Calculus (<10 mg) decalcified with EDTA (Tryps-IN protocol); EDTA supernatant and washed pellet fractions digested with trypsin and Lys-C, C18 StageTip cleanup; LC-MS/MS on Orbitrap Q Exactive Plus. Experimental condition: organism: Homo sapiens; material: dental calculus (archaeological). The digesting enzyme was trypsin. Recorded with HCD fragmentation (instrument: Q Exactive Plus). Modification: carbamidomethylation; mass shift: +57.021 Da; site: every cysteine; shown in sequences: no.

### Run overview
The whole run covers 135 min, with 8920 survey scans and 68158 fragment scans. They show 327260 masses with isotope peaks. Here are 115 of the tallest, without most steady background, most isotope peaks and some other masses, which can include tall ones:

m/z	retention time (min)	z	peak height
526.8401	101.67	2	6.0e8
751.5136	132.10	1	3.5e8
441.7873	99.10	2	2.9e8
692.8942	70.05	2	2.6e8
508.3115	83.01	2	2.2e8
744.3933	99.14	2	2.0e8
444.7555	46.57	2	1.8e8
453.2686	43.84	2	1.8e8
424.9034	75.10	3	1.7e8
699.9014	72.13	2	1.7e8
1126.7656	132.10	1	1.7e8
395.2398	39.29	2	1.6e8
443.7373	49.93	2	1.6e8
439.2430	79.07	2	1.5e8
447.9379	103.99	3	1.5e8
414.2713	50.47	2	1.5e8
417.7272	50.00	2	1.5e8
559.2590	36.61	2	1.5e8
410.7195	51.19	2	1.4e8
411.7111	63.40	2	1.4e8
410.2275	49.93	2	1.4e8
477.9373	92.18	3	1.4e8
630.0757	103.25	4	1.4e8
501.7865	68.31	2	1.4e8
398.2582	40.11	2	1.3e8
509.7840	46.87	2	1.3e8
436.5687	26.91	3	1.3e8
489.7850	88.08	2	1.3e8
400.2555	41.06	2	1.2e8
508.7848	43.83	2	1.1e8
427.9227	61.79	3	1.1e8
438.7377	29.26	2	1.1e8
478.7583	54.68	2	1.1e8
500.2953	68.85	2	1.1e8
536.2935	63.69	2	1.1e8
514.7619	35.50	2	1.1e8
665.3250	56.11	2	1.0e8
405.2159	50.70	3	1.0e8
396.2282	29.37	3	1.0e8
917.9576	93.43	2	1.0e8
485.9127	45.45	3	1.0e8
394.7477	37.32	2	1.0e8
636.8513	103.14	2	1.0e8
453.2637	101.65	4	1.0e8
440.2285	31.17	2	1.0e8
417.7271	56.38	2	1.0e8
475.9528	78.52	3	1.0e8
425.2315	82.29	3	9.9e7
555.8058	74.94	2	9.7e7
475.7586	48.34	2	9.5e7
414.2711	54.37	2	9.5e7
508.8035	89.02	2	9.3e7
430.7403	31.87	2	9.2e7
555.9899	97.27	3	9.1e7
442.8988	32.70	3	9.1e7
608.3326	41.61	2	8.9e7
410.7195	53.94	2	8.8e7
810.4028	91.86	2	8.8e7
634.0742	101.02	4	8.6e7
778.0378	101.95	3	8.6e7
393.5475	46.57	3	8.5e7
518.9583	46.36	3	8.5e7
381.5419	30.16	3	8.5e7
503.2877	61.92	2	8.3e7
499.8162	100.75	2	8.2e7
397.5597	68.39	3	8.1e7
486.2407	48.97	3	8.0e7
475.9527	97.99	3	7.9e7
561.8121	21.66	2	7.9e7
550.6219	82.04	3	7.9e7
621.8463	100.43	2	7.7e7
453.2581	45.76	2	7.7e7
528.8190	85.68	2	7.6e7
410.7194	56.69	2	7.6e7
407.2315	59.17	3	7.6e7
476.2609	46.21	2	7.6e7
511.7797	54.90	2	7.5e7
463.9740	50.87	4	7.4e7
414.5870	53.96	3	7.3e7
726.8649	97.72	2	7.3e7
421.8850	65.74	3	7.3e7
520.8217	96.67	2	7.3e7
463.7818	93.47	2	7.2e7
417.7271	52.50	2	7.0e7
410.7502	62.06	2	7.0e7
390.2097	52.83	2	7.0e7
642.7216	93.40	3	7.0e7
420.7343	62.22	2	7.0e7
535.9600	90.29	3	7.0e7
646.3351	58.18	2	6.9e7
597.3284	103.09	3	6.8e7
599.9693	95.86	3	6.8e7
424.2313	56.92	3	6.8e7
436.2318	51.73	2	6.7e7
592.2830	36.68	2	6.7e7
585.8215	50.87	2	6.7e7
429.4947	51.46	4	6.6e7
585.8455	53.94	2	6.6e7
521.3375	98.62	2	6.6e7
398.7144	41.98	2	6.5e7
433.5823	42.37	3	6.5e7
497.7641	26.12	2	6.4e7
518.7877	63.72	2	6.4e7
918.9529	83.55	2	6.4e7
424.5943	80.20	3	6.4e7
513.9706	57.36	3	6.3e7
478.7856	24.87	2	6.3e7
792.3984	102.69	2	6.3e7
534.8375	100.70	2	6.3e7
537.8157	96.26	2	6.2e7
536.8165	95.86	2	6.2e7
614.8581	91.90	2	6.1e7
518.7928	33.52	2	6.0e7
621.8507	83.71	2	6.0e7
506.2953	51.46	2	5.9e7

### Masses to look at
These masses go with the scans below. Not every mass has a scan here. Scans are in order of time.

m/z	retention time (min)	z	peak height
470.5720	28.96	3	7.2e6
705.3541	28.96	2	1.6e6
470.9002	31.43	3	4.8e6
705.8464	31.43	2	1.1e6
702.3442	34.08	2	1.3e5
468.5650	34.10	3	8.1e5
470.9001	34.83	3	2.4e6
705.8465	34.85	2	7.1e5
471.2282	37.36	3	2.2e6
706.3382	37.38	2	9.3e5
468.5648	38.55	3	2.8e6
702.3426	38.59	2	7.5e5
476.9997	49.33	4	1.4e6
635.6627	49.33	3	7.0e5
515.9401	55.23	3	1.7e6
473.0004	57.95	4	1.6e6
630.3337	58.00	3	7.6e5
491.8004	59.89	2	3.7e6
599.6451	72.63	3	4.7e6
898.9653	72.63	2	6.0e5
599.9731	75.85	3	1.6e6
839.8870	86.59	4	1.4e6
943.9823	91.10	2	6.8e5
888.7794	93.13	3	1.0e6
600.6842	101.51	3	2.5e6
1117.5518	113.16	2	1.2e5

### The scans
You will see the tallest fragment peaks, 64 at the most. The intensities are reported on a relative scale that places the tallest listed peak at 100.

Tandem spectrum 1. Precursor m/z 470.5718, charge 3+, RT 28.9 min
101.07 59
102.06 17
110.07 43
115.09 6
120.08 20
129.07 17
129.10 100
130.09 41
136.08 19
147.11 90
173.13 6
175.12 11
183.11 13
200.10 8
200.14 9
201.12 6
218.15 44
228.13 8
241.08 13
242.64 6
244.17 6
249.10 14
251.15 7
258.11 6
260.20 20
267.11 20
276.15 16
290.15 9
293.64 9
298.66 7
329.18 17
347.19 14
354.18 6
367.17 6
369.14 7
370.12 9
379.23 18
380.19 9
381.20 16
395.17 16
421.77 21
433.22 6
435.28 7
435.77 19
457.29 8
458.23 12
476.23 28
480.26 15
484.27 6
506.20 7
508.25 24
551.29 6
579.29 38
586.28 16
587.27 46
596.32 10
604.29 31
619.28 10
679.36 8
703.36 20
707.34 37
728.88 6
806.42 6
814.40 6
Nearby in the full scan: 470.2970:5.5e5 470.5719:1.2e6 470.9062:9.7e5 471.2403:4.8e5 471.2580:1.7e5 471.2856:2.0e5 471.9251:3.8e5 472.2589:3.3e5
Peptide call: GAEHLAQVQEEAK
Reliability: almost certain
Marked peaks: 101.07 a2, 102.06 immonium E, 110.07 immonium H, 129.07 b2, 129.10 y1-H2O, 130.09 y1-NH3, 147.11 y1, 200.10 internal AQ, 200.14 y2-H2O, 201.12 y2-NH3, 218.15 y2, 228.13 internal QV, 249.10 internal EH-H2O, 251.15 internal HL, 258.11 b3, 267.11 internal EH, 290.15 b6++, 293.64 y5-H2O++, 329.18 y3-H2O, 347.19 y3, 354.18 b7++, 367.17 a4, 380.19 internal EHL, 395.17 b4, 476.23 y4, 480.26 a5, 508.25 b5, 551.29 a6, 579.29 b6, 586.28 y5-H2O, 587.27 y5-NH3, 604.29 y5, 679.36 a7, 703.36 y6, 707.34 b7, 806.42 b8, 814.40 y7-NH3

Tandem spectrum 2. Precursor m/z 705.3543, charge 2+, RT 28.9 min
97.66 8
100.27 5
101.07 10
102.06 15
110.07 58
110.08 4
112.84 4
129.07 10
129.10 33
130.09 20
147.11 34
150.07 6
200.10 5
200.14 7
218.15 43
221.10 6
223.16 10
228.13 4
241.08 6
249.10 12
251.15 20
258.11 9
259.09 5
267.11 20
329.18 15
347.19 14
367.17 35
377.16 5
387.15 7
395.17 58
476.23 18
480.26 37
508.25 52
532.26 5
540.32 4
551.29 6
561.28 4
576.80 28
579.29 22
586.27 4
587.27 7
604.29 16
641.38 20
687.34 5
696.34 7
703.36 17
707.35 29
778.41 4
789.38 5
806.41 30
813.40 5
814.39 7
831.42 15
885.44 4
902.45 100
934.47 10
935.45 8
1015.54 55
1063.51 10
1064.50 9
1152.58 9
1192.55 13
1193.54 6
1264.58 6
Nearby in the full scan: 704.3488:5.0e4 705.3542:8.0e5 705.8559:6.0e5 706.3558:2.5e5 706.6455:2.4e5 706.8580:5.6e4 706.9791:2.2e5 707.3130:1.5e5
Same neutral mass as scan 1, at another charge and at about the same time. Shared peaks include scan 1's b7, b8, y1, y2, y3, y4, y5 and y6.
Peptide call: GAEHLAQVQEEAK
Reliability: almost certain
Marked peaks: 101.07 a2, 102.06 immonium E, 110.07 immonium H, 129.07 b2, 129.10 y1-H2O, 130.09 y1-NH3, 147.11 y1, 200.10 internal AQ, 200.14 y2-H2O, 218.15 y2, 223.16 internal HL-CO, 228.13 internal QV, 241.08 internal EE-H2O, 249.10 internal EH-H2O, 251.15 internal HL, 258.11 b3, 259.09 internal EE, 267.11 internal EH, 329.18 y3-H2O, 347.19 y3, 367.17 a4, 377.16 b4-H2O, 387.15 internal QEE, 395.17 b4, 476.23 y4, 480.26 a5, 508.25 b5, 532.26 b10++, 551.29 a6, 561.28 b6-H2O, 576.80 y10++, 579.29 b6, 587.27 y5-NH3, 604.29 y5, 696.34 parent-H2O++, 703.36 y6, 707.35 b7, 778.41 a8, 789.38 b8-NH3, 806.41 b8, 813.40 y7-H2O, 814.39 y7-NH3, 831.42 y7, 885.44 y8-NH3, 902.45 y8, 934.47 b9, 1015.54 y9, 1063.51 b10, 1192.55 b11

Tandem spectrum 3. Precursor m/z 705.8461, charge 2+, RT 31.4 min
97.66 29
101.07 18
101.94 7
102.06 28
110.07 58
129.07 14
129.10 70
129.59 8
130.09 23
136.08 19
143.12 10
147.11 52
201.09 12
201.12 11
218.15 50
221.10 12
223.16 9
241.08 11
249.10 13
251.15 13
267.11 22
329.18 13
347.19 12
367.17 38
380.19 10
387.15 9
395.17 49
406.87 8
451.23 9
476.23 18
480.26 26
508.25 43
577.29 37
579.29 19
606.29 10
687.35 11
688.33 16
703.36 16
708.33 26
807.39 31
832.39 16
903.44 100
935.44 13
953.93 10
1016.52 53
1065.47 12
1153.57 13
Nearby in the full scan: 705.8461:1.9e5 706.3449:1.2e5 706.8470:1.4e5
Relative to scan 2, this peptide measures about 0.98 Da heavier. The peaks in common include scan 2's b4, b5, b6, y1, y2, y3, y4 and y6. Moved by the same mass: scan 2's b7 to 708.33, b8 to 807.39, b9 to 935.44, y7 to 832.39, y8 to 903.44.
Peptide call: GAEHLAQ[Deamidated]VQEEAK
Reliability: almost certain
Marked peaks: 101.07 a2, 102.06 immonium E, 110.07 immonium H, 129.07 b2, 129.10 y1-H2O, 130.09 y1-NH3, 147.11 y1, 201.09 internal AE, 201.12 y2-NH3, 218.15 y2, 223.16 internal HL-CO, 249.10 internal EH-H2O, 251.15 internal HL, 267.11 internal EH, 329.18 y3-H2O, 347.19 y3, 367.17 a4, 380.19 internal EHL, 387.15 internal QEE, 395.17 b4, 451.23 internal AEHL, 476.23 y4, 480.26 a5, 508.25 b5, 577.29 y10++, 579.29 b6, 703.36 y6, 708.33 b7, 807.39 b8, 832.39 y7, 903.44 y8, 935.44 b9, 1016.52 y9, 1153.57 y10

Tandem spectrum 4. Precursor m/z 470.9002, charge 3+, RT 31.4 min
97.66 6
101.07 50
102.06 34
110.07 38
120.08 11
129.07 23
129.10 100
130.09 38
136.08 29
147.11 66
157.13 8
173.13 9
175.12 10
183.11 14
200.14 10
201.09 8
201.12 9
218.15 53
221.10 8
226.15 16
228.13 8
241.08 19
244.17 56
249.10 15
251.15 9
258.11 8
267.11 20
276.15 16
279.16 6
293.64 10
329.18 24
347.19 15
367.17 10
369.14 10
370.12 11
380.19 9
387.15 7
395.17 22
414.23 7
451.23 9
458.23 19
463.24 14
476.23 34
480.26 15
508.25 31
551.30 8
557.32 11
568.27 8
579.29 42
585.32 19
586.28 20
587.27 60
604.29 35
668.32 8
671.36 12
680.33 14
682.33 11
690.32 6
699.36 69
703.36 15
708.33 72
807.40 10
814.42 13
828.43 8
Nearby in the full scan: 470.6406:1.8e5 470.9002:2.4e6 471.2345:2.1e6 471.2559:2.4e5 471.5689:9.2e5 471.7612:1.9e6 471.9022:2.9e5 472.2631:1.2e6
The same neutral mass as scan 3, in a different charge state and at about the same time. Shared peaks include that scan's b6, b7, b8, y1, y2, y3, y4 and y6.
Peptide call: GAEHLAQ[Deamidated]VQEEAK
Reliability: almost certain
Marked peaks: 101.07 a2, 102.06 immonium E, 110.07 immonium H, 129.07 b2, 129.10 y1-H2O, 130.09 y1-NH3, 147.11 y1, 200.14 y2-H2O, 201.09 internal AE, 201.12 y2-NH3, 218.15 y2, 228.13 internal VQ, 249.10 internal EH-H2O, 251.15 internal HL, 258.11 b3, 267.11 internal EH, 293.64 y5-H2O++, 329.18 y3-H2O, 347.19 y3, 367.17 a4, 369.14 internal QEE-H2O, 380.19 internal EHL, 387.15 internal QEE, 395.17 b4, 451.23 internal AEHL, 476.23 y4, 480.26 a5, 508.25 b5, 551.30 a6, 579.29 b6, 586.28 y5-H2O, 587.27 y5-NH3, 604.29 y5, 680.33 a7, 690.32 b7-H2O, 703.36 y6, 708.33 b7, 807.40 b8

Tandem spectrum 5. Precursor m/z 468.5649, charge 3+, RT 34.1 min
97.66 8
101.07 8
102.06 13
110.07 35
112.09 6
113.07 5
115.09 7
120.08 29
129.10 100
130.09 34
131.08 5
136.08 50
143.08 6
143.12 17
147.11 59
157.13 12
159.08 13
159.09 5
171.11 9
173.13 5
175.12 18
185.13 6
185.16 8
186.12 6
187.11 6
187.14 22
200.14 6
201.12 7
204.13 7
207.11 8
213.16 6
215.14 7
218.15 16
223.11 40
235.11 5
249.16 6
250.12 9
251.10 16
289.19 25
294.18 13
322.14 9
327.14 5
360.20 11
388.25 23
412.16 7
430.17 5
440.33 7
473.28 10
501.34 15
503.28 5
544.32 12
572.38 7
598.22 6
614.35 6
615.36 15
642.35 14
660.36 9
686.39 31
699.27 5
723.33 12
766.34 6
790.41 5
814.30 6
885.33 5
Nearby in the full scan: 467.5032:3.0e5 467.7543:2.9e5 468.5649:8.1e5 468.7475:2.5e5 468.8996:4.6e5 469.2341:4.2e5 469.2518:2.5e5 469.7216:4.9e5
Peptide call: EYHGETDALVAAK
Reliability: almost certain
Marked peaks: 102.06 a1, 110.07 immonium H, 129.10 y1-H2O, 130.09 y1-NH3, 136.08 immonium Y, 147.11 y1, 200.14 y2-H2O, 201.12 y2-NH3, 218.15 y2, 289.19 y3, 388.25 y4, 412.16 b3-H2O, 430.17 b3, 501.34 y5, 572.38 y6, 598.22 b5-H2O, 699.27 b6-H2O, 814.30 b7-H2O, 885.33 b8-H2O

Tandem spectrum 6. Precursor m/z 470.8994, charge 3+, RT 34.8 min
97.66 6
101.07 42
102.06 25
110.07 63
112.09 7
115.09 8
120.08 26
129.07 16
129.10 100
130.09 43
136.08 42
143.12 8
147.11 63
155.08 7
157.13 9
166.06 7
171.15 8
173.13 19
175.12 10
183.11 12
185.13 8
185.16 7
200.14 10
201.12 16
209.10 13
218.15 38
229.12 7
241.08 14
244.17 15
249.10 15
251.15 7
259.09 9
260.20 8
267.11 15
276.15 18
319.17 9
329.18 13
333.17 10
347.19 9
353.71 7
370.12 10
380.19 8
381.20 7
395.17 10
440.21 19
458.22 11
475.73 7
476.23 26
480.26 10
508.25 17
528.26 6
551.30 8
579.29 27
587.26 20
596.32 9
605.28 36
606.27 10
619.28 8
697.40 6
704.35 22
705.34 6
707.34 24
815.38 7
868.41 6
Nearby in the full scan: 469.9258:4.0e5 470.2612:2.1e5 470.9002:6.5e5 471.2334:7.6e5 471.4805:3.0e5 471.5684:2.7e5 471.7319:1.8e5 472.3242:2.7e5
Same neutral mass as scan 3, in a different charge state, but 3 min later. A modification may sit on another residue here, which would move the fragments between the two sites. Shared peaks include scan 3's b2, b4, b5, b6, y1, y2, y3 and y4.
Peptide call: GAEHLAQVQ[Deamidated]EEAK
Reliability: almost certain
Marked peaks: 101.07 a2, 102.06 immonium E, 110.07 immonium H, 129.07 b2, 129.10 y1-H2O, 130.09 y1-NH3, 147.11 y1, 157.13 internal LA-CO, 185.13 internal LA, 200.14 y2-H2O, 201.12 y2-NH3, 218.15 y2, 229.12 internal VQ[Deamidated], 241.08 internal Q[Deamidated]E-H2O, 249.10 internal EH-H2O, 251.15 internal HL, 259.09 internal Q[Deamidated]E, 267.11 internal EH, 329.18 y3-H2O, 347.19 y3, 380.19 internal EHL, 395.17 b4, 458.22 y4-H2O, 476.23 y4, 480.26 a5, 508.25 b5, 579.29 b6, 587.26 y5-H2O, 605.28 y5, 704.35 y6, 707.34 b7, 815.38 y7-NH3

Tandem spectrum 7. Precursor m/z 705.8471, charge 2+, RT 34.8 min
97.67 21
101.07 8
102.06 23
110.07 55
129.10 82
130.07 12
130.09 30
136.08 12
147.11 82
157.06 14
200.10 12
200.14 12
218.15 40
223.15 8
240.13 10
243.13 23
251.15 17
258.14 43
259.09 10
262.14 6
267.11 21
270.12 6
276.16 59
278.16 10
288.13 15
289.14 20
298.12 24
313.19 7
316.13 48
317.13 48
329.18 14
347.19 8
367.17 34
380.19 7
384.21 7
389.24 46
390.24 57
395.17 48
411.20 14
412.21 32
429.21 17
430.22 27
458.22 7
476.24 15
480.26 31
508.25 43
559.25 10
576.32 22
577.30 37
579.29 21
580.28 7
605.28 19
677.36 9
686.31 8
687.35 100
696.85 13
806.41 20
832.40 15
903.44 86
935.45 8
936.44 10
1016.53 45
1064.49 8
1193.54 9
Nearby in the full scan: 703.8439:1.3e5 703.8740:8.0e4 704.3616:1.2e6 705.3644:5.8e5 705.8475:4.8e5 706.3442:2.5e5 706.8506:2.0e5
The same neutral mass as scan 4, at another charge, but 3 min later. A modification may sit on another residue here, which would move the fragments between the two sites. Recurring here: scan 4's b4, b5, b6, y1, y2, y3 and y4.
Peptide call: GAEHLAQVQ[Deamidated]EEAK
Reliability: almost certain
Marked peaks: 101.07 a2, 102.06 immonium E, 110.07 immonium H, 129.10 y1-H2O, 130.09 y1-NH3, 147.11 y1, 200.14 y2-H2O, 218.15 y2, 313.19 internal LAQ, 329.18 y3-H2O, 347.19 y3, 367.17 a4, 380.19 internal EHL, 395.17 b4, 458.22 y4-H2O, 476.24 y4, 480.26 a5, 508.25 b5, 577.30 y10++, 579.29 b6, 605.28 y5, 696.85 parent-H2O++, 806.41 b8, 832.40 y7, 903.44 y8, 935.45 b9, 1016.53 y9, 1064.49 b10, 1193.54 b11

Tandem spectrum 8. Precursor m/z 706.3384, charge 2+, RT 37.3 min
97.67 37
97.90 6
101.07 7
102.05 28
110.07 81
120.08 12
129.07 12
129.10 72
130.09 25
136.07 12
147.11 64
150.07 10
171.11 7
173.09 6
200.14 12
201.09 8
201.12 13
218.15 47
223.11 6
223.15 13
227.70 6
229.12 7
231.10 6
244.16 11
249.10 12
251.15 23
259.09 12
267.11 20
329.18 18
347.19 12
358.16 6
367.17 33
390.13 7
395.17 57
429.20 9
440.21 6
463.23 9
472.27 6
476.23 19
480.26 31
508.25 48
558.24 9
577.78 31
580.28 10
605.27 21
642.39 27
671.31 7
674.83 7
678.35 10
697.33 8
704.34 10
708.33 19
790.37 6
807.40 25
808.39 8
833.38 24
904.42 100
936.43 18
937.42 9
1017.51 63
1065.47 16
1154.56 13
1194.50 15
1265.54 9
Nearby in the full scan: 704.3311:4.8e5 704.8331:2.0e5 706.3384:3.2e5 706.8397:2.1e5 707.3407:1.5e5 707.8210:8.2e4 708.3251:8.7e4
Against scan 7, the neutral mass is about 0.98 Da heavier. Recurring here: that scan's b4, b5, y1, y2, y3, y4 and y5. Shifted by that mass: that scan's b8 to 807.40, b9 to 936.43, b10 to 1065.47, y7 to 833.38, y8 to 904.42.
Peptide call: GAEHLAQ[Deamidated]VQ[Deamidated]EEAK
Reliability: almost certain
Marked peaks: 101.07 a2, 102.05 immonium E, 110.07 immonium H, 129.07 b2, 129.10 y1-H2O, 130.09 y1-NH3, 147.11 y1, 173.09 internal AE-CO, 200.14 y2-H2O, 201.09 internal AE, 201.12 y2-NH3, 218.15 y2, 223.15 internal HL-CO, 229.12 internal Q[Deamidated]V, 231.10 internal Q[Deamidated]E-CO, 249.10 internal EH-H2O, 251.15 internal HL, 259.09 internal Q[Deamidated]E, 267.11 internal EH, 329.18 y3-H2O, 347.19 y3, 358.16 internal Q[Deamidated]VQ[Deamidated], 367.17 a4, 395.17 b4, 429.20 internal AQ[Deamidated]VQ[Deamidated], 476.23 y4, 480.26 a5, 508.25 b5, 577.78 y10++, 605.27 y5, 697.33 parent-H2O++, 704.34 y6, 708.33 b7, 790.37 b8-NH3, 807.40 b8, 833.38 y7, 904.42 y8, 936.43 b9, 1017.51 y9, 1065.47 b10, 1154.56 y10

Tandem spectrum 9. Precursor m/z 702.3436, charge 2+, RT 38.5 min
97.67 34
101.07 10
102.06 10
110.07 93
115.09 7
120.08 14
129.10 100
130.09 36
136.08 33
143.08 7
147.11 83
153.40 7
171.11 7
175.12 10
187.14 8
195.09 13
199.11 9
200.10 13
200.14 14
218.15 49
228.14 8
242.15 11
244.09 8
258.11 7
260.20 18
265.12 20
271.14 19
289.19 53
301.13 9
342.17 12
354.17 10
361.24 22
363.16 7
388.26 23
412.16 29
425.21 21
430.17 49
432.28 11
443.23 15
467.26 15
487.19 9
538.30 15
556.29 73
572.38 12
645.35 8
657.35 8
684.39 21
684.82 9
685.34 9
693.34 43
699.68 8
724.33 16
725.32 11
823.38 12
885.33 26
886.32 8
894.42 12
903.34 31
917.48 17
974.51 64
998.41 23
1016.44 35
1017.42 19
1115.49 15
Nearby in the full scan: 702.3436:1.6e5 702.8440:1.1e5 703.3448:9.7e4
Same neutral mass as scan 5, in a different charge state, but 4 min later. Recurring here: scan 5's b3, y1, y2, y3, y4 and y6.
Peptide call: EYHGETDALVAAK
Reliability: almost certain
Marked peaks: 102.06 a1, 110.07 immonium H, 115.09 internal AA-CO, 129.10 y1-H2O, 130.09 y1-NH3, 136.08 immonium Y, 143.08 internal AA, 147.11 y1, 171.11 internal VA, 195.09 internal HG, 200.14 y2-H2O, 218.15 y2, 242.15 internal VAA, 265.12 a2, 289.19 y3, 301.13 internal YH, 388.26 y4, 412.16 b3-H2O, 430.17 b3, 487.19 b4, 556.29 y11++, 572.38 y6, 693.34 parent-H2O++, 885.33 b8-H2O, 903.34 b8, 917.48 y9, 974.51 y10, 998.41 b9-H2O, 1016.44 b9, 1115.49 b10

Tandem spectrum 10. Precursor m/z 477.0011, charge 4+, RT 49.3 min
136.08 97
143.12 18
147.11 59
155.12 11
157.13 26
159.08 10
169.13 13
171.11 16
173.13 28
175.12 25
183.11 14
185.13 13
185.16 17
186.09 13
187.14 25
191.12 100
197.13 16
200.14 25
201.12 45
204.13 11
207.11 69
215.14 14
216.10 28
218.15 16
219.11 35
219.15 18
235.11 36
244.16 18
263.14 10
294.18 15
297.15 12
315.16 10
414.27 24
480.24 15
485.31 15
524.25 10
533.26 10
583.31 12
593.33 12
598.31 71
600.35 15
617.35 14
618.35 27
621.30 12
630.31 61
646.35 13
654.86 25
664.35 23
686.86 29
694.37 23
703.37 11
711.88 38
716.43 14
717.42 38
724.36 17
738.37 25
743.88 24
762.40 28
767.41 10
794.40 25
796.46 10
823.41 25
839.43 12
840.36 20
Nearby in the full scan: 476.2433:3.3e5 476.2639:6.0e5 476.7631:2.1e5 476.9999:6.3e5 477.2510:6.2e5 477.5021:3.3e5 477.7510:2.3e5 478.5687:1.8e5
Peptide call: AFVTNIGGRTSHSAIM[Oxidation]AR
Reliability: highly likely
Marked peaks: 175.12 y1, 191.12 a2, 219.11 b2, 297.15 internal VTN-H2O, 315.16 internal VTN, 533.26 b5, 598.31 y12-CH4SO++, 600.35 y6-CH4SO, 621.30 y12-H2O++, 630.31 y12++, 646.35 b6, 654.86 y13-CH4SO++, 664.35 y6, 686.86 y13++, 703.37 b7, 711.88 y14-CH4SO++, 743.88 y14++, 762.40 y15-CH4SO++, 794.40 y15++

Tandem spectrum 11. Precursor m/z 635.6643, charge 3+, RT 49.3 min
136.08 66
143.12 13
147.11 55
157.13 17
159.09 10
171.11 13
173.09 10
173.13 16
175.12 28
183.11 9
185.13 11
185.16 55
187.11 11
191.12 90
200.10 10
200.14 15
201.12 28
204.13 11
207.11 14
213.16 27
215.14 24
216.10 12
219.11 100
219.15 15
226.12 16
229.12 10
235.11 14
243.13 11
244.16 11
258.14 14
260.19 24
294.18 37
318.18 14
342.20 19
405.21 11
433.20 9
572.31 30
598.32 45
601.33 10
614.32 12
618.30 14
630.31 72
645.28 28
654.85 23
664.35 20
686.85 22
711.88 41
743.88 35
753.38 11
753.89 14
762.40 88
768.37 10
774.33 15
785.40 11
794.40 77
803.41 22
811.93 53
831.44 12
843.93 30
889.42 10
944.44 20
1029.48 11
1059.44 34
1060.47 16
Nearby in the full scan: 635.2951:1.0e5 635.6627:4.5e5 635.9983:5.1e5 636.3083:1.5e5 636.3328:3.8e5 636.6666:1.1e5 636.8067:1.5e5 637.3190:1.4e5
Same neutral mass as scan 10, in a different charge state and at about the same time. Recurring here: that scan's b2, y1, y6, y12++, y13++, y14++ and y15++.
Peptide call: AFVTNIGGRTSHSAIM[Oxidation]AR
Reliability: highly likely
Marked peaks: 175.12 y1, 191.12 a2, 219.11 b2, 318.18 b3, 598.32 y12-CH4SO++, 614.32 parent-CH4SO+++, 630.31 y12++, 654.85 y13-CH4SO++, 664.35 y6, 686.85 y13++, 711.88 y14-CH4SO++, 743.88 y14++, 762.40 y15-CH4SO++, 785.40 y15-H2O++, 794.40 y15++, 811.93 y16-CH4SO++, 843.93 y16++

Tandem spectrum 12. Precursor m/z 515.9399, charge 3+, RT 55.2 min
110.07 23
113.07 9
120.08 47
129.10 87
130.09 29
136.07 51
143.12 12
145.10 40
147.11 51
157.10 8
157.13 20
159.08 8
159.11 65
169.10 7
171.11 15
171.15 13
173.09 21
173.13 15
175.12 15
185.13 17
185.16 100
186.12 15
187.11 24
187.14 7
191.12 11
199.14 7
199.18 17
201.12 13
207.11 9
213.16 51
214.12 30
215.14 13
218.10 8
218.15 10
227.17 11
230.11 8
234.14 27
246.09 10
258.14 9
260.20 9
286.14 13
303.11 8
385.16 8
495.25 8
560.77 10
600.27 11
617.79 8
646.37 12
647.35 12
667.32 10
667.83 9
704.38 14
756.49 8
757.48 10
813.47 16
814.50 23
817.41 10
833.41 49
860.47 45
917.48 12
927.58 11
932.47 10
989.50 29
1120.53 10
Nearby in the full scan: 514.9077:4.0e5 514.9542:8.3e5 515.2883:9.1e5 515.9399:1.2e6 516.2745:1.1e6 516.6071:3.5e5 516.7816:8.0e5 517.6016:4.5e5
Peptide call: IVVNMGVGEAARDSK
Reliability: almost certain
Marked peaks: 129.10 y1-H2O, 130.09 y1-NH3, 147.11 y1, 185.16 a2, 213.16 b2, 214.12 internal GVG, 234.14 y2, 286.14 internal VGE, 303.11 internal NMG, 495.25 y10++, 560.77 y11++, 617.79 y12++, 647.35 y6, 667.32 y13++, 833.41 y8, 932.47 y9, 989.50 y10, 1120.53 y11

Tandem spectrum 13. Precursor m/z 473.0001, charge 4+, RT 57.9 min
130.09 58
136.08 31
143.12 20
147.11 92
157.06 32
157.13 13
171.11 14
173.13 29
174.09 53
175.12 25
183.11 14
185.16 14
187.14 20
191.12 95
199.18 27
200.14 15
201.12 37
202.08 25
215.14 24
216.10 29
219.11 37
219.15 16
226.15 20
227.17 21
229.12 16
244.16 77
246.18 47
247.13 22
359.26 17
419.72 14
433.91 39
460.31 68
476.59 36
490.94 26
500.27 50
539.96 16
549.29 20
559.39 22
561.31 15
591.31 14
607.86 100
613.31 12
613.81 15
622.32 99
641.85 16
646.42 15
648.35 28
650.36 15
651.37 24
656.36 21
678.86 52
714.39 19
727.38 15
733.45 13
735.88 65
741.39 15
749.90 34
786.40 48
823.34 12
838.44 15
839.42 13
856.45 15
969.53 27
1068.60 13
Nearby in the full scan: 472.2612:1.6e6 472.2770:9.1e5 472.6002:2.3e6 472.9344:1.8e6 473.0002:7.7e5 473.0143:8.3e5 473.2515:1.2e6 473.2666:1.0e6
Relative to scan 11, this peptide measures about 16.00 Da lighter. The peaks in common include scan 11's b2 and y1. Shifted by that mass, divided by the ion's charge: that scan's y6 to 648.35, y12++ to 622.32, y13++ to 678.86, y14++ to 735.88, y15++ to 786.40.
Peptide call: AFVTNIGGRTSHSAIMAR
Reliability: highly likely
Marked peaks: 175.12 y1, 191.12 a2, 219.11 b2, 500.27 b10-H2O++, 561.31 y5, 613.31 y12-H2O++, 613.81 y12-NH3++, 622.32 y12++, 648.35 y6, 678.86 y13++, 735.88 y14++, 786.40 y15++

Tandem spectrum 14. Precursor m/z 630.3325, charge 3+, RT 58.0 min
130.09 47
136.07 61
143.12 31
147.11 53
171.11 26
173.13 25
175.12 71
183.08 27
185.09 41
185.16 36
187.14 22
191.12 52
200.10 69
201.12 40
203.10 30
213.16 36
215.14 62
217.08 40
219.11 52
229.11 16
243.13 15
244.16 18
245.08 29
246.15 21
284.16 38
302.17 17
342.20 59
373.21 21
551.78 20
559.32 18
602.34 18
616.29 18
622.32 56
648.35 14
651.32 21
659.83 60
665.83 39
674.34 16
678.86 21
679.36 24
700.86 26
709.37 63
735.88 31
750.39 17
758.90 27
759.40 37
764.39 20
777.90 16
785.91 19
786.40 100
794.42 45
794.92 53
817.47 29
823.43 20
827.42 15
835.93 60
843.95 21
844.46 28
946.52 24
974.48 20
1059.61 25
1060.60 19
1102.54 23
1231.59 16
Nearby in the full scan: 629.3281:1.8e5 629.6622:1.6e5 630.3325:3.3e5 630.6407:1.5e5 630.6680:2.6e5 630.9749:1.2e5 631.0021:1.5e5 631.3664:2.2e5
The same neutral mass as scan 13, in a different charge state and at about the same time. The peaks in common include that scan's b2, y1, y6, y12++, y13++, y14++ and y15++.
Peptide call: AFVTNIGGRTSHSAIMAR
Reliability: highly likely
Marked peaks: 175.12 y1, 191.12 a2, 219.11 b2, 246.15 y2, 622.32 y12++, 648.35 y6, 678.86 y13++, 679.36 y13++ iso1, 735.88 y14++, 777.90 y15-NH3++, 786.40 y15++, 827.42 y16-NH3++, 835.93 y16++

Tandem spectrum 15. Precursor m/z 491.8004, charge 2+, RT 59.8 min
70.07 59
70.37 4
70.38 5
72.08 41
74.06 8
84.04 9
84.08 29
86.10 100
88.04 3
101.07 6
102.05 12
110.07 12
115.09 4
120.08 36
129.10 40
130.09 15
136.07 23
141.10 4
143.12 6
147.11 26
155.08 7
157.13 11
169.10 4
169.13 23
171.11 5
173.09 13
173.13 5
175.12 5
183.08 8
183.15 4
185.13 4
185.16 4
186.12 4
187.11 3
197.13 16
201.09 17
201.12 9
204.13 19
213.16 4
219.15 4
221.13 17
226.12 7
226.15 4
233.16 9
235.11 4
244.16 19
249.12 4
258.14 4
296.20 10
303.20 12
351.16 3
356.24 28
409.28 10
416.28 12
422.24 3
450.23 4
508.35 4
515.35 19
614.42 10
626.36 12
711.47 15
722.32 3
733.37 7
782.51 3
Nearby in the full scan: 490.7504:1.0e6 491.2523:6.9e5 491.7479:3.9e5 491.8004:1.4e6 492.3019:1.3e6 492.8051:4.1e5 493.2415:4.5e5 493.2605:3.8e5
Peptide call: EAAPVVLVGK
Reliability: almost certain
Marked peaks: 70.07 immonium P, 72.08 immonium V, 84.04 immonium E-H2O, 84.08 immonium K-NH3, 86.10 immonium L/I, 102.05 a1, 129.10 y1-H2O, 130.09 y1-NH3, 141.10 internal AP-CO, 147.11 y1, 169.10 internal AP, 169.13 internal PV-CO, 173.09 a2, 183.08 b2-H2O, 185.16 internal VL-CO, 186.12 y2-H2O, 187.11 y2-NH3, 197.13 internal PV, 201.09 b2, 204.13 y2, 213.16 internal VL, 296.20 internal PVV, 303.20 y3, 351.16 b4-H2O, 356.24 y7++, 409.28 internal PVVL, 416.28 y4, 450.23 b5-H2O, 508.35 internal PVVLV, 515.35 y5, 614.42 y6, 711.47 y7, 782.51 y8

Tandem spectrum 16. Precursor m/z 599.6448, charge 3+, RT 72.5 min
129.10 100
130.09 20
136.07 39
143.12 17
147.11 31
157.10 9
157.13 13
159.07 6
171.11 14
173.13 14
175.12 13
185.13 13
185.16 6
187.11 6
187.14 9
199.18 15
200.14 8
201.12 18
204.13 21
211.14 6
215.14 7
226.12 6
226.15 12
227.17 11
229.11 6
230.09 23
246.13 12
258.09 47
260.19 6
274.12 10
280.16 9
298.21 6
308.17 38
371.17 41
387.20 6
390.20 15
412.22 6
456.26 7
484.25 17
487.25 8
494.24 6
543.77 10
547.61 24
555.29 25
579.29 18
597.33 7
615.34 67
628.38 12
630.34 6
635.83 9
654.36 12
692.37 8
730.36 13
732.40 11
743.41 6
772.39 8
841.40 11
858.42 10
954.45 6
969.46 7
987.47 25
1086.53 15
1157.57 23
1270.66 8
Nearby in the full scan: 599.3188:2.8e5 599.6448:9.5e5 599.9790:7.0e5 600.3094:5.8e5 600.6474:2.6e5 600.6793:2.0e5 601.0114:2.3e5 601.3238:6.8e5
Peptide call: GVPCLIAVEQDPKGEGK
Reliability: almost certain
Marked peaks: 129.10 a2, 130.09 y1-NH3, 143.12 internal AV-CO, 147.11 y1, 157.10 b2, 157.13 internal IA-CO, 171.11 internal AV, 185.13 internal IA, 187.11 y2-NH3, 199.18 internal LI-CO, 201.12 internal VE-CO, 204.13 y2, 226.15 a3, 227.17 internal LI, 229.11 internal VE, 230.09 internal PC-CO, 246.13 internal CL-CO, 258.09 internal PC, 274.12 internal CL, 298.21 internal LIA, 308.17 y6++, 371.17 internal PCL, 387.20 internal CLI, 390.20 y4, 412.22 internal PKGE, 484.25 internal PCLI, 494.24 y9++, 543.77 y10++, 547.61 y15+++, 555.29 internal PCLIA, 579.29 y11++, 597.33 y6-H2O, 615.34 y6, 635.83 y12++, 654.36 internal PCLIAV, 692.37 y13++, 730.36 y7, 772.39 y14++, 841.40 y8-NH3, 858.42 y8, 969.46 y9-H2O, 987.47 y9, 1086.53 y10, 1157.57 y11, 1270.66 y12

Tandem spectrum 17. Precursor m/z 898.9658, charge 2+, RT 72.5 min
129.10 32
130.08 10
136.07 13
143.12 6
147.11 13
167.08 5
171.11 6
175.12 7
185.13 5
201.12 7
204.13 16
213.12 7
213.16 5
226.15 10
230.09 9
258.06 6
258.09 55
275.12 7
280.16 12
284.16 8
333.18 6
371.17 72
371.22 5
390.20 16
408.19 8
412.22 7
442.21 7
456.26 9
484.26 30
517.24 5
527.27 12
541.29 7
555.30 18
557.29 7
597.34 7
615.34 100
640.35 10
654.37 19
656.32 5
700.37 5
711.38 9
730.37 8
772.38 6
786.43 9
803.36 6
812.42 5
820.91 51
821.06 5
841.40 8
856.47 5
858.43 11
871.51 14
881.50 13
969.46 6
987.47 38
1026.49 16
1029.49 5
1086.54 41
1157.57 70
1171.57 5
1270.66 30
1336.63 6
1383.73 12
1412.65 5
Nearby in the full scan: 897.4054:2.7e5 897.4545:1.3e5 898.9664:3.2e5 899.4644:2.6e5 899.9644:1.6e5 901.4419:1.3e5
Same neutral mass as scan 16, at another charge and at about the same time. The peaks in common include that scan's y4, y6, y7, y8, y9, y10, y11 and y12.
Peptide call: GVPCLIAVEQDPKGEGK
Reliability: almost certain
Marked peaks: 129.10 a2, 130.08 y1-NH3, 143.12 internal AV-CO, 147.11 y1, 171.11 internal AV, 185.13 internal IA, 204.13 y2, 226.15 a3, 230.09 internal PC-CO, 258.09 internal PC, 333.18 y3, 371.17 internal PCL, 390.20 y4, 412.22 internal PKGE, 484.26 internal PCLI, 527.27 b5, 555.30 internal PCLIA, 597.34 y6-H2O, 615.34 y6, 640.35 b6, 654.37 internal PCLIAV, 711.38 b7, 730.37 y7, 820.91 y15++, 841.40 y8-NH3, 858.43 y8, 969.46 y9-H2O, 987.47 y9, 1086.54 y10, 1157.57 y11, 1270.66 y12, 1383.73 y13

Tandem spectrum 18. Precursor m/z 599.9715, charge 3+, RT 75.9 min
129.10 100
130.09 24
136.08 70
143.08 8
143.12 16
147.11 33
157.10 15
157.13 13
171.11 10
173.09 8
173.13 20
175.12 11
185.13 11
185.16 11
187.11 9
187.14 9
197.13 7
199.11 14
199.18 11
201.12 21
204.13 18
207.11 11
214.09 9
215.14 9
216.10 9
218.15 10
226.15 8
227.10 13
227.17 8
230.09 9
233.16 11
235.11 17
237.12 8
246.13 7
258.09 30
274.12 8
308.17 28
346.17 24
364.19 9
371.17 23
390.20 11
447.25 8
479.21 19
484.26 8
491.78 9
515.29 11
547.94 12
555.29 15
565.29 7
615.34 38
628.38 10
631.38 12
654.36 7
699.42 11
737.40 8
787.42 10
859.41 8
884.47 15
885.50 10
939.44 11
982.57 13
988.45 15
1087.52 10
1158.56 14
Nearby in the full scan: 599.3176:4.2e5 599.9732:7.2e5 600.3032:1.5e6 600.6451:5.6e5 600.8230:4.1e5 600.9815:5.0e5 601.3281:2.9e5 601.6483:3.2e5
Against scan 17, the neutral mass is about 0.98 Da heavier. Recurring here: that scan's y1, y2, y4 and y6. Moved by the same mass: scan 17's y8 to 859.41, y9 to 988.45, y10 to 1087.52, y11 to 1158.56.
Peptide call: GVPCLIAVEQ[Deamidated]DPKGEGK
Reliability: almost certain
Marked peaks: 129.10 a2, 130.09 y1-NH3, 147.11 y1, 157.10 b2, 187.11 y2-NH3, 204.13 y2, 226.15 a3, 308.17 y6++, 371.17 internal PCL, 390.20 y4, 484.26 internal PCLI, 547.94 y15+++, 555.29 internal PCLIA, 615.34 y6, 654.36 internal PCLIAV, 859.41 y8, 988.45 y9, 1087.52 y10, 1158.56 y11

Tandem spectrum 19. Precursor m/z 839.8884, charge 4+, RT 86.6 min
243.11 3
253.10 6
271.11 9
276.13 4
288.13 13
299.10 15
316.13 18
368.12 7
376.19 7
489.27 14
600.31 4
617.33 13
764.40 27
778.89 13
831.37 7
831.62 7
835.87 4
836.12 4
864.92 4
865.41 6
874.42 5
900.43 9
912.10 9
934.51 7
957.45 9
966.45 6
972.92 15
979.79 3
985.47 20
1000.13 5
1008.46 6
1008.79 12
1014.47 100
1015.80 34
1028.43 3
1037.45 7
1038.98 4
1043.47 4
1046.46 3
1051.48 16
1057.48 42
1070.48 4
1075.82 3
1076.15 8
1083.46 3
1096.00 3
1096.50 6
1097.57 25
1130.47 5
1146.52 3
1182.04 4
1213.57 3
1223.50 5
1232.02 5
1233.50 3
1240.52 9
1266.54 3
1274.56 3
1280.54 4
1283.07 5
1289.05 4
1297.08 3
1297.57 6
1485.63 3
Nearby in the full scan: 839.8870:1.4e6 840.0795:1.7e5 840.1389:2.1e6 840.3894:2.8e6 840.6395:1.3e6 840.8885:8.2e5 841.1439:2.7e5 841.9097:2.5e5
Peptide call: WESGYNTRATNYNAGDRSTDYGIFQINSR
Reliability: almost certain
Marked peaks: 276.13 internal FQ, 288.13 a2, 316.13 b2, 376.19 y3, 489.27 y4, 600.31 y5-NH3, 617.33 y5, 764.40 y6, 778.89 y13++, 864.92 y15++, 900.43 y16++, 912.10 y24+++, 934.51 y8, 957.45 y17++, 966.45 y25+++, 985.47 y26+++, 1014.47 y27+++, 1038.98 y18++, 1057.48 y28+++, 1096.00 y19++, 1096.50 y19++ iso1, 1097.57 y9, 1130.47 b20++, 1146.52 y20++, 1182.04 y21++, 1232.02 b22-NH3++, 1240.52 b22++, 1280.54 b11, 1297.08 b23++, 1297.57 b23++ iso1

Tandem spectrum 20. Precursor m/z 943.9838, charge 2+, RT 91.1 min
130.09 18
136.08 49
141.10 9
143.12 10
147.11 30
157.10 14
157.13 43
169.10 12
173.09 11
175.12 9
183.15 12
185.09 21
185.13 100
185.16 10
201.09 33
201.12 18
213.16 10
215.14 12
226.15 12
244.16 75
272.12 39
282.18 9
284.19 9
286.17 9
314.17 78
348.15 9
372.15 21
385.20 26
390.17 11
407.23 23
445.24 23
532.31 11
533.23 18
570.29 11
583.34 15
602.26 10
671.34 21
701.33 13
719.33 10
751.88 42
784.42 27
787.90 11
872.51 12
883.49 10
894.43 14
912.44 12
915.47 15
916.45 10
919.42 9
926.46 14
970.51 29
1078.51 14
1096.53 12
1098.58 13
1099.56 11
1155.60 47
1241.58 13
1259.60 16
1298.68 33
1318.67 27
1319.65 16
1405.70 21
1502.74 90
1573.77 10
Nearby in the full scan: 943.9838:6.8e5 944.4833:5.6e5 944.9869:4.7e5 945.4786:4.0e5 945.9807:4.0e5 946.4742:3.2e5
Peptide call: IAEAPSYGQSVLTYYPK
Reliability: almost certain
Marked peaks: 130.09 y1-NH3, 136.08 immonium Y, 141.10 internal AP-CO, 147.11 y1, 157.10 internal PS-CO, 157.13 a2, 169.10 internal AP, 173.09 internal AE-CO, 185.09 internal PS, 185.13 b2, 185.16 internal VL-CO, 201.09 internal AE, 213.16 internal VL, 215.14 internal LT, 226.15 y2-H2O, 244.16 y2, 272.12 internal AEA, 286.17 a3, 314.17 b3, 348.15 internal PSY, 385.20 b4, 407.23 y3, 533.23 internal PSYGQ, 570.29 y4, 671.34 y5, 751.88 y13++, 784.42 y6, 883.49 y7, 970.51 y8, 1098.58 y9, 1155.60 y10, 1318.67 y11, 1405.70 y12, 1502.74 y13, 1573.77 y14

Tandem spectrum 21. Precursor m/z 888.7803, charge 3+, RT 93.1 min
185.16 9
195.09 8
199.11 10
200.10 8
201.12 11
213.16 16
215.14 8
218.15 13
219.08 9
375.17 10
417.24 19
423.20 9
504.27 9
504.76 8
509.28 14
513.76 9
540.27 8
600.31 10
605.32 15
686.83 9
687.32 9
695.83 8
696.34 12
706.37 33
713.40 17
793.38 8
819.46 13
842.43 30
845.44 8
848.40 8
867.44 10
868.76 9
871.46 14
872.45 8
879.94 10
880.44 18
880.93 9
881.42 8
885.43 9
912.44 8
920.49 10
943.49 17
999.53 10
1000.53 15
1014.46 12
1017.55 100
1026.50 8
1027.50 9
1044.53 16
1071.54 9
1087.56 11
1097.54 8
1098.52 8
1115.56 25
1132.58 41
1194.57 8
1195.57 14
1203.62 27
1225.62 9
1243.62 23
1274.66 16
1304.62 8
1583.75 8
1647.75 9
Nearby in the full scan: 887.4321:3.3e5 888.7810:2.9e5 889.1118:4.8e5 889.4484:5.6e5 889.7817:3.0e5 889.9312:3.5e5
Peptide call: GDGRTLLETTAQM[Oxidation]AADPTLTTSAQAK
Reliability: almost certain
Marked peaks: 199.11 internal PT, 200.10 internal AQ, 201.12 y2-NH3, 215.14 internal TL, 218.15 y2, 219.08 internal M[Oxidation]A, 417.24 internal TLTT, 504.27 y5, 509.28 y10++, 513.76 b10-H2O++, 600.31 b6, 605.32 y6, 686.83 b13-H2O++, 687.32 b13-NH3++, 695.83 b13++, 696.34 b13++ iso1, 706.37 y7, 713.40 b7, 819.46 y8, 842.43 b8, 867.44 parent-CH4SO+++, 920.49 y9, 943.49 b9, 999.53 y10-H2O, 1000.53 y10-NH3, 1017.55 y10, 1026.50 b10-H2O, 1027.50 b10-NH3, 1044.53 b10, 1097.54 b11-H2O, 1098.52 b11-NH3, 1115.56 b11, 1132.58 y11, 1203.62 y12, 1225.62 b12-H2O, 1243.62 b12, 1274.66 y13, 1647.75 b16

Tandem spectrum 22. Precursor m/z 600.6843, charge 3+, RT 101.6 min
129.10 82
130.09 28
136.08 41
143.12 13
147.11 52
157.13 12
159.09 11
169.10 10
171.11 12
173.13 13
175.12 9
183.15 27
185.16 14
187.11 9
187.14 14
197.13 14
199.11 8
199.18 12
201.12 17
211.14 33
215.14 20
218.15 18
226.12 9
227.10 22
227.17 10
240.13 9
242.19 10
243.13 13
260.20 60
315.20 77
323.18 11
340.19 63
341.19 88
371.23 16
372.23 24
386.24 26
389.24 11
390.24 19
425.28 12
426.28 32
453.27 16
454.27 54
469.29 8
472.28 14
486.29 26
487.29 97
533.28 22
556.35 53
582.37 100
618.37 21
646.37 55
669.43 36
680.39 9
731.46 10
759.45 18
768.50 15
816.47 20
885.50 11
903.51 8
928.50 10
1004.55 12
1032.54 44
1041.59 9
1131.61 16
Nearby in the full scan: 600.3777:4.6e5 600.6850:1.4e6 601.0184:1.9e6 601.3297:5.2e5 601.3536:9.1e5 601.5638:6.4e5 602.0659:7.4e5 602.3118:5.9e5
Peptide call: RYGVGILGSEVIGLAPAK
Reliability: almost certain
Marked peaks: 129.10 y1-H2O, 130.09 y1-NH3, 136.08 immonium Y, 147.11 y1, 201.12 y2-NH3, 218.15 y2, 240.13 internal APA, 315.20 y3, 371.23 internal ILGS, 386.24 y4, 533.28 b5, 556.35 y6, 618.37 a6, 646.37 b6, 669.43 y7, 759.45 b7, 768.50 y8, 816.47 b8, 885.50 b9-H2O, 903.51 b9, 1004.55 a10, 1032.54 b10, 1041.59 y11, 1131.61 b11

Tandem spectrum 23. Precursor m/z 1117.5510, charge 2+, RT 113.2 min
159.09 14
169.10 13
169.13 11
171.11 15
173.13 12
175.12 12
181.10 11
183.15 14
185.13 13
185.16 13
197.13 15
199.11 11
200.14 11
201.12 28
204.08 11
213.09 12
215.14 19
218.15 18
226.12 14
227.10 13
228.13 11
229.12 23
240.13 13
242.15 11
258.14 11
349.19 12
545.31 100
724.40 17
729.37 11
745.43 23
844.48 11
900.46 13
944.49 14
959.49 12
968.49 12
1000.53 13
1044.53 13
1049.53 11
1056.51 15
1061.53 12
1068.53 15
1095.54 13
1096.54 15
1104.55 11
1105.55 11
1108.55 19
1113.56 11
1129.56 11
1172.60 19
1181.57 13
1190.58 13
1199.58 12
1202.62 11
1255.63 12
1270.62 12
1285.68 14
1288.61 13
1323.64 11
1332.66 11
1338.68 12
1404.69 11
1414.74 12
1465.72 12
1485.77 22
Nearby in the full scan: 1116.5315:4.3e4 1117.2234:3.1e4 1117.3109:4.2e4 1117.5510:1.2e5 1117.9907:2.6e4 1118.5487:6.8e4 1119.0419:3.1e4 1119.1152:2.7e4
Peptide call: MSDP[Oxidation]GMIAEIQEAVSIPVMAK at M+1
Reliability: about even
Alternatives: MSDPGM[Oxidation]IAEIQEAVSIPVMAK at M+1 (less likely); M[Oxidation]SDPGMIAEIQEAVSIPVMAK at M+1 (less likely)
Localization is not certain.
Marked peaks (top candidate): 200.14 y2-H2O, 201.12 y2-NH3, 218.15 y2, 240.13 internal AVS-H2O, 258.14 internal AVS, 349.19 y3, 545.31 y5, 745.43 y7, 844.48 y8, 1108.55 parent-NH3++, 1414.74 y13, 1485.77 y14

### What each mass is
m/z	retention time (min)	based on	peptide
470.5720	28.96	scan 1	GAEHLAQVQEEAK
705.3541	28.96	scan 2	GAEHLAQVQEEAK
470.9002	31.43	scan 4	GAEHLAQ[Deamidated]VQEEAK
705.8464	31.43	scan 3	GAEHLAQ[Deamidated]VQEEAK
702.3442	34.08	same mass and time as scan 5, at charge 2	EYHGETDALVAAK
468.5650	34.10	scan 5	EYHGETDALVAAK
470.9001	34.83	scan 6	GAEHLAQVQ[Deamidated]EEAK
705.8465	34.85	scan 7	GAEHLAQVQ[Deamidated]EEAK
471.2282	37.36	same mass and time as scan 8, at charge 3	GAEHLAQ[Deamidated]VQ[Deamidated]EEAK
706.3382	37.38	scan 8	GAEHLAQ[Deamidated]VQ[Deamidated]EEAK
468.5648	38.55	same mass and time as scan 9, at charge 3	EYHGETDALVAAK
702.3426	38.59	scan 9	EYHGETDALVAAK
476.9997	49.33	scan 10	AFVTNIGGRTSHSAIM[Oxidation]AR
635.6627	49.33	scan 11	AFVTNIGGRTSHSAIM[Oxidation]AR
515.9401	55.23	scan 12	IVVNMGVGEAARDSK
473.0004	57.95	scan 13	AFVTNIGGRTSHSAIMAR
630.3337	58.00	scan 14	AFVTNIGGRTSHSAIMAR
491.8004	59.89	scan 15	EAAPVVLVGK
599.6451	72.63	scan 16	GVPCLIAVEQDPKGEGK
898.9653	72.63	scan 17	GVPCLIAVEQDPKGEGK
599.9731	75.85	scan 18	GVPCLIAVEQ[Deamidated]DPKGEGK
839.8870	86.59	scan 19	WESGYNTRATNYNAGDRSTDYGIFQINSR
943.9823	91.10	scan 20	IAEAPSYGQSVLTYYPK
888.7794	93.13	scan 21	GDGRTLLETTAQM[Oxidation]AADPTLTTSAQAK
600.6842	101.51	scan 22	RYGVGILGSEVIGLAPAK
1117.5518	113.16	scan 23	MSDP[Oxidation]GMIAEIQEAVSIPVMAK at M+1 (site uncertain)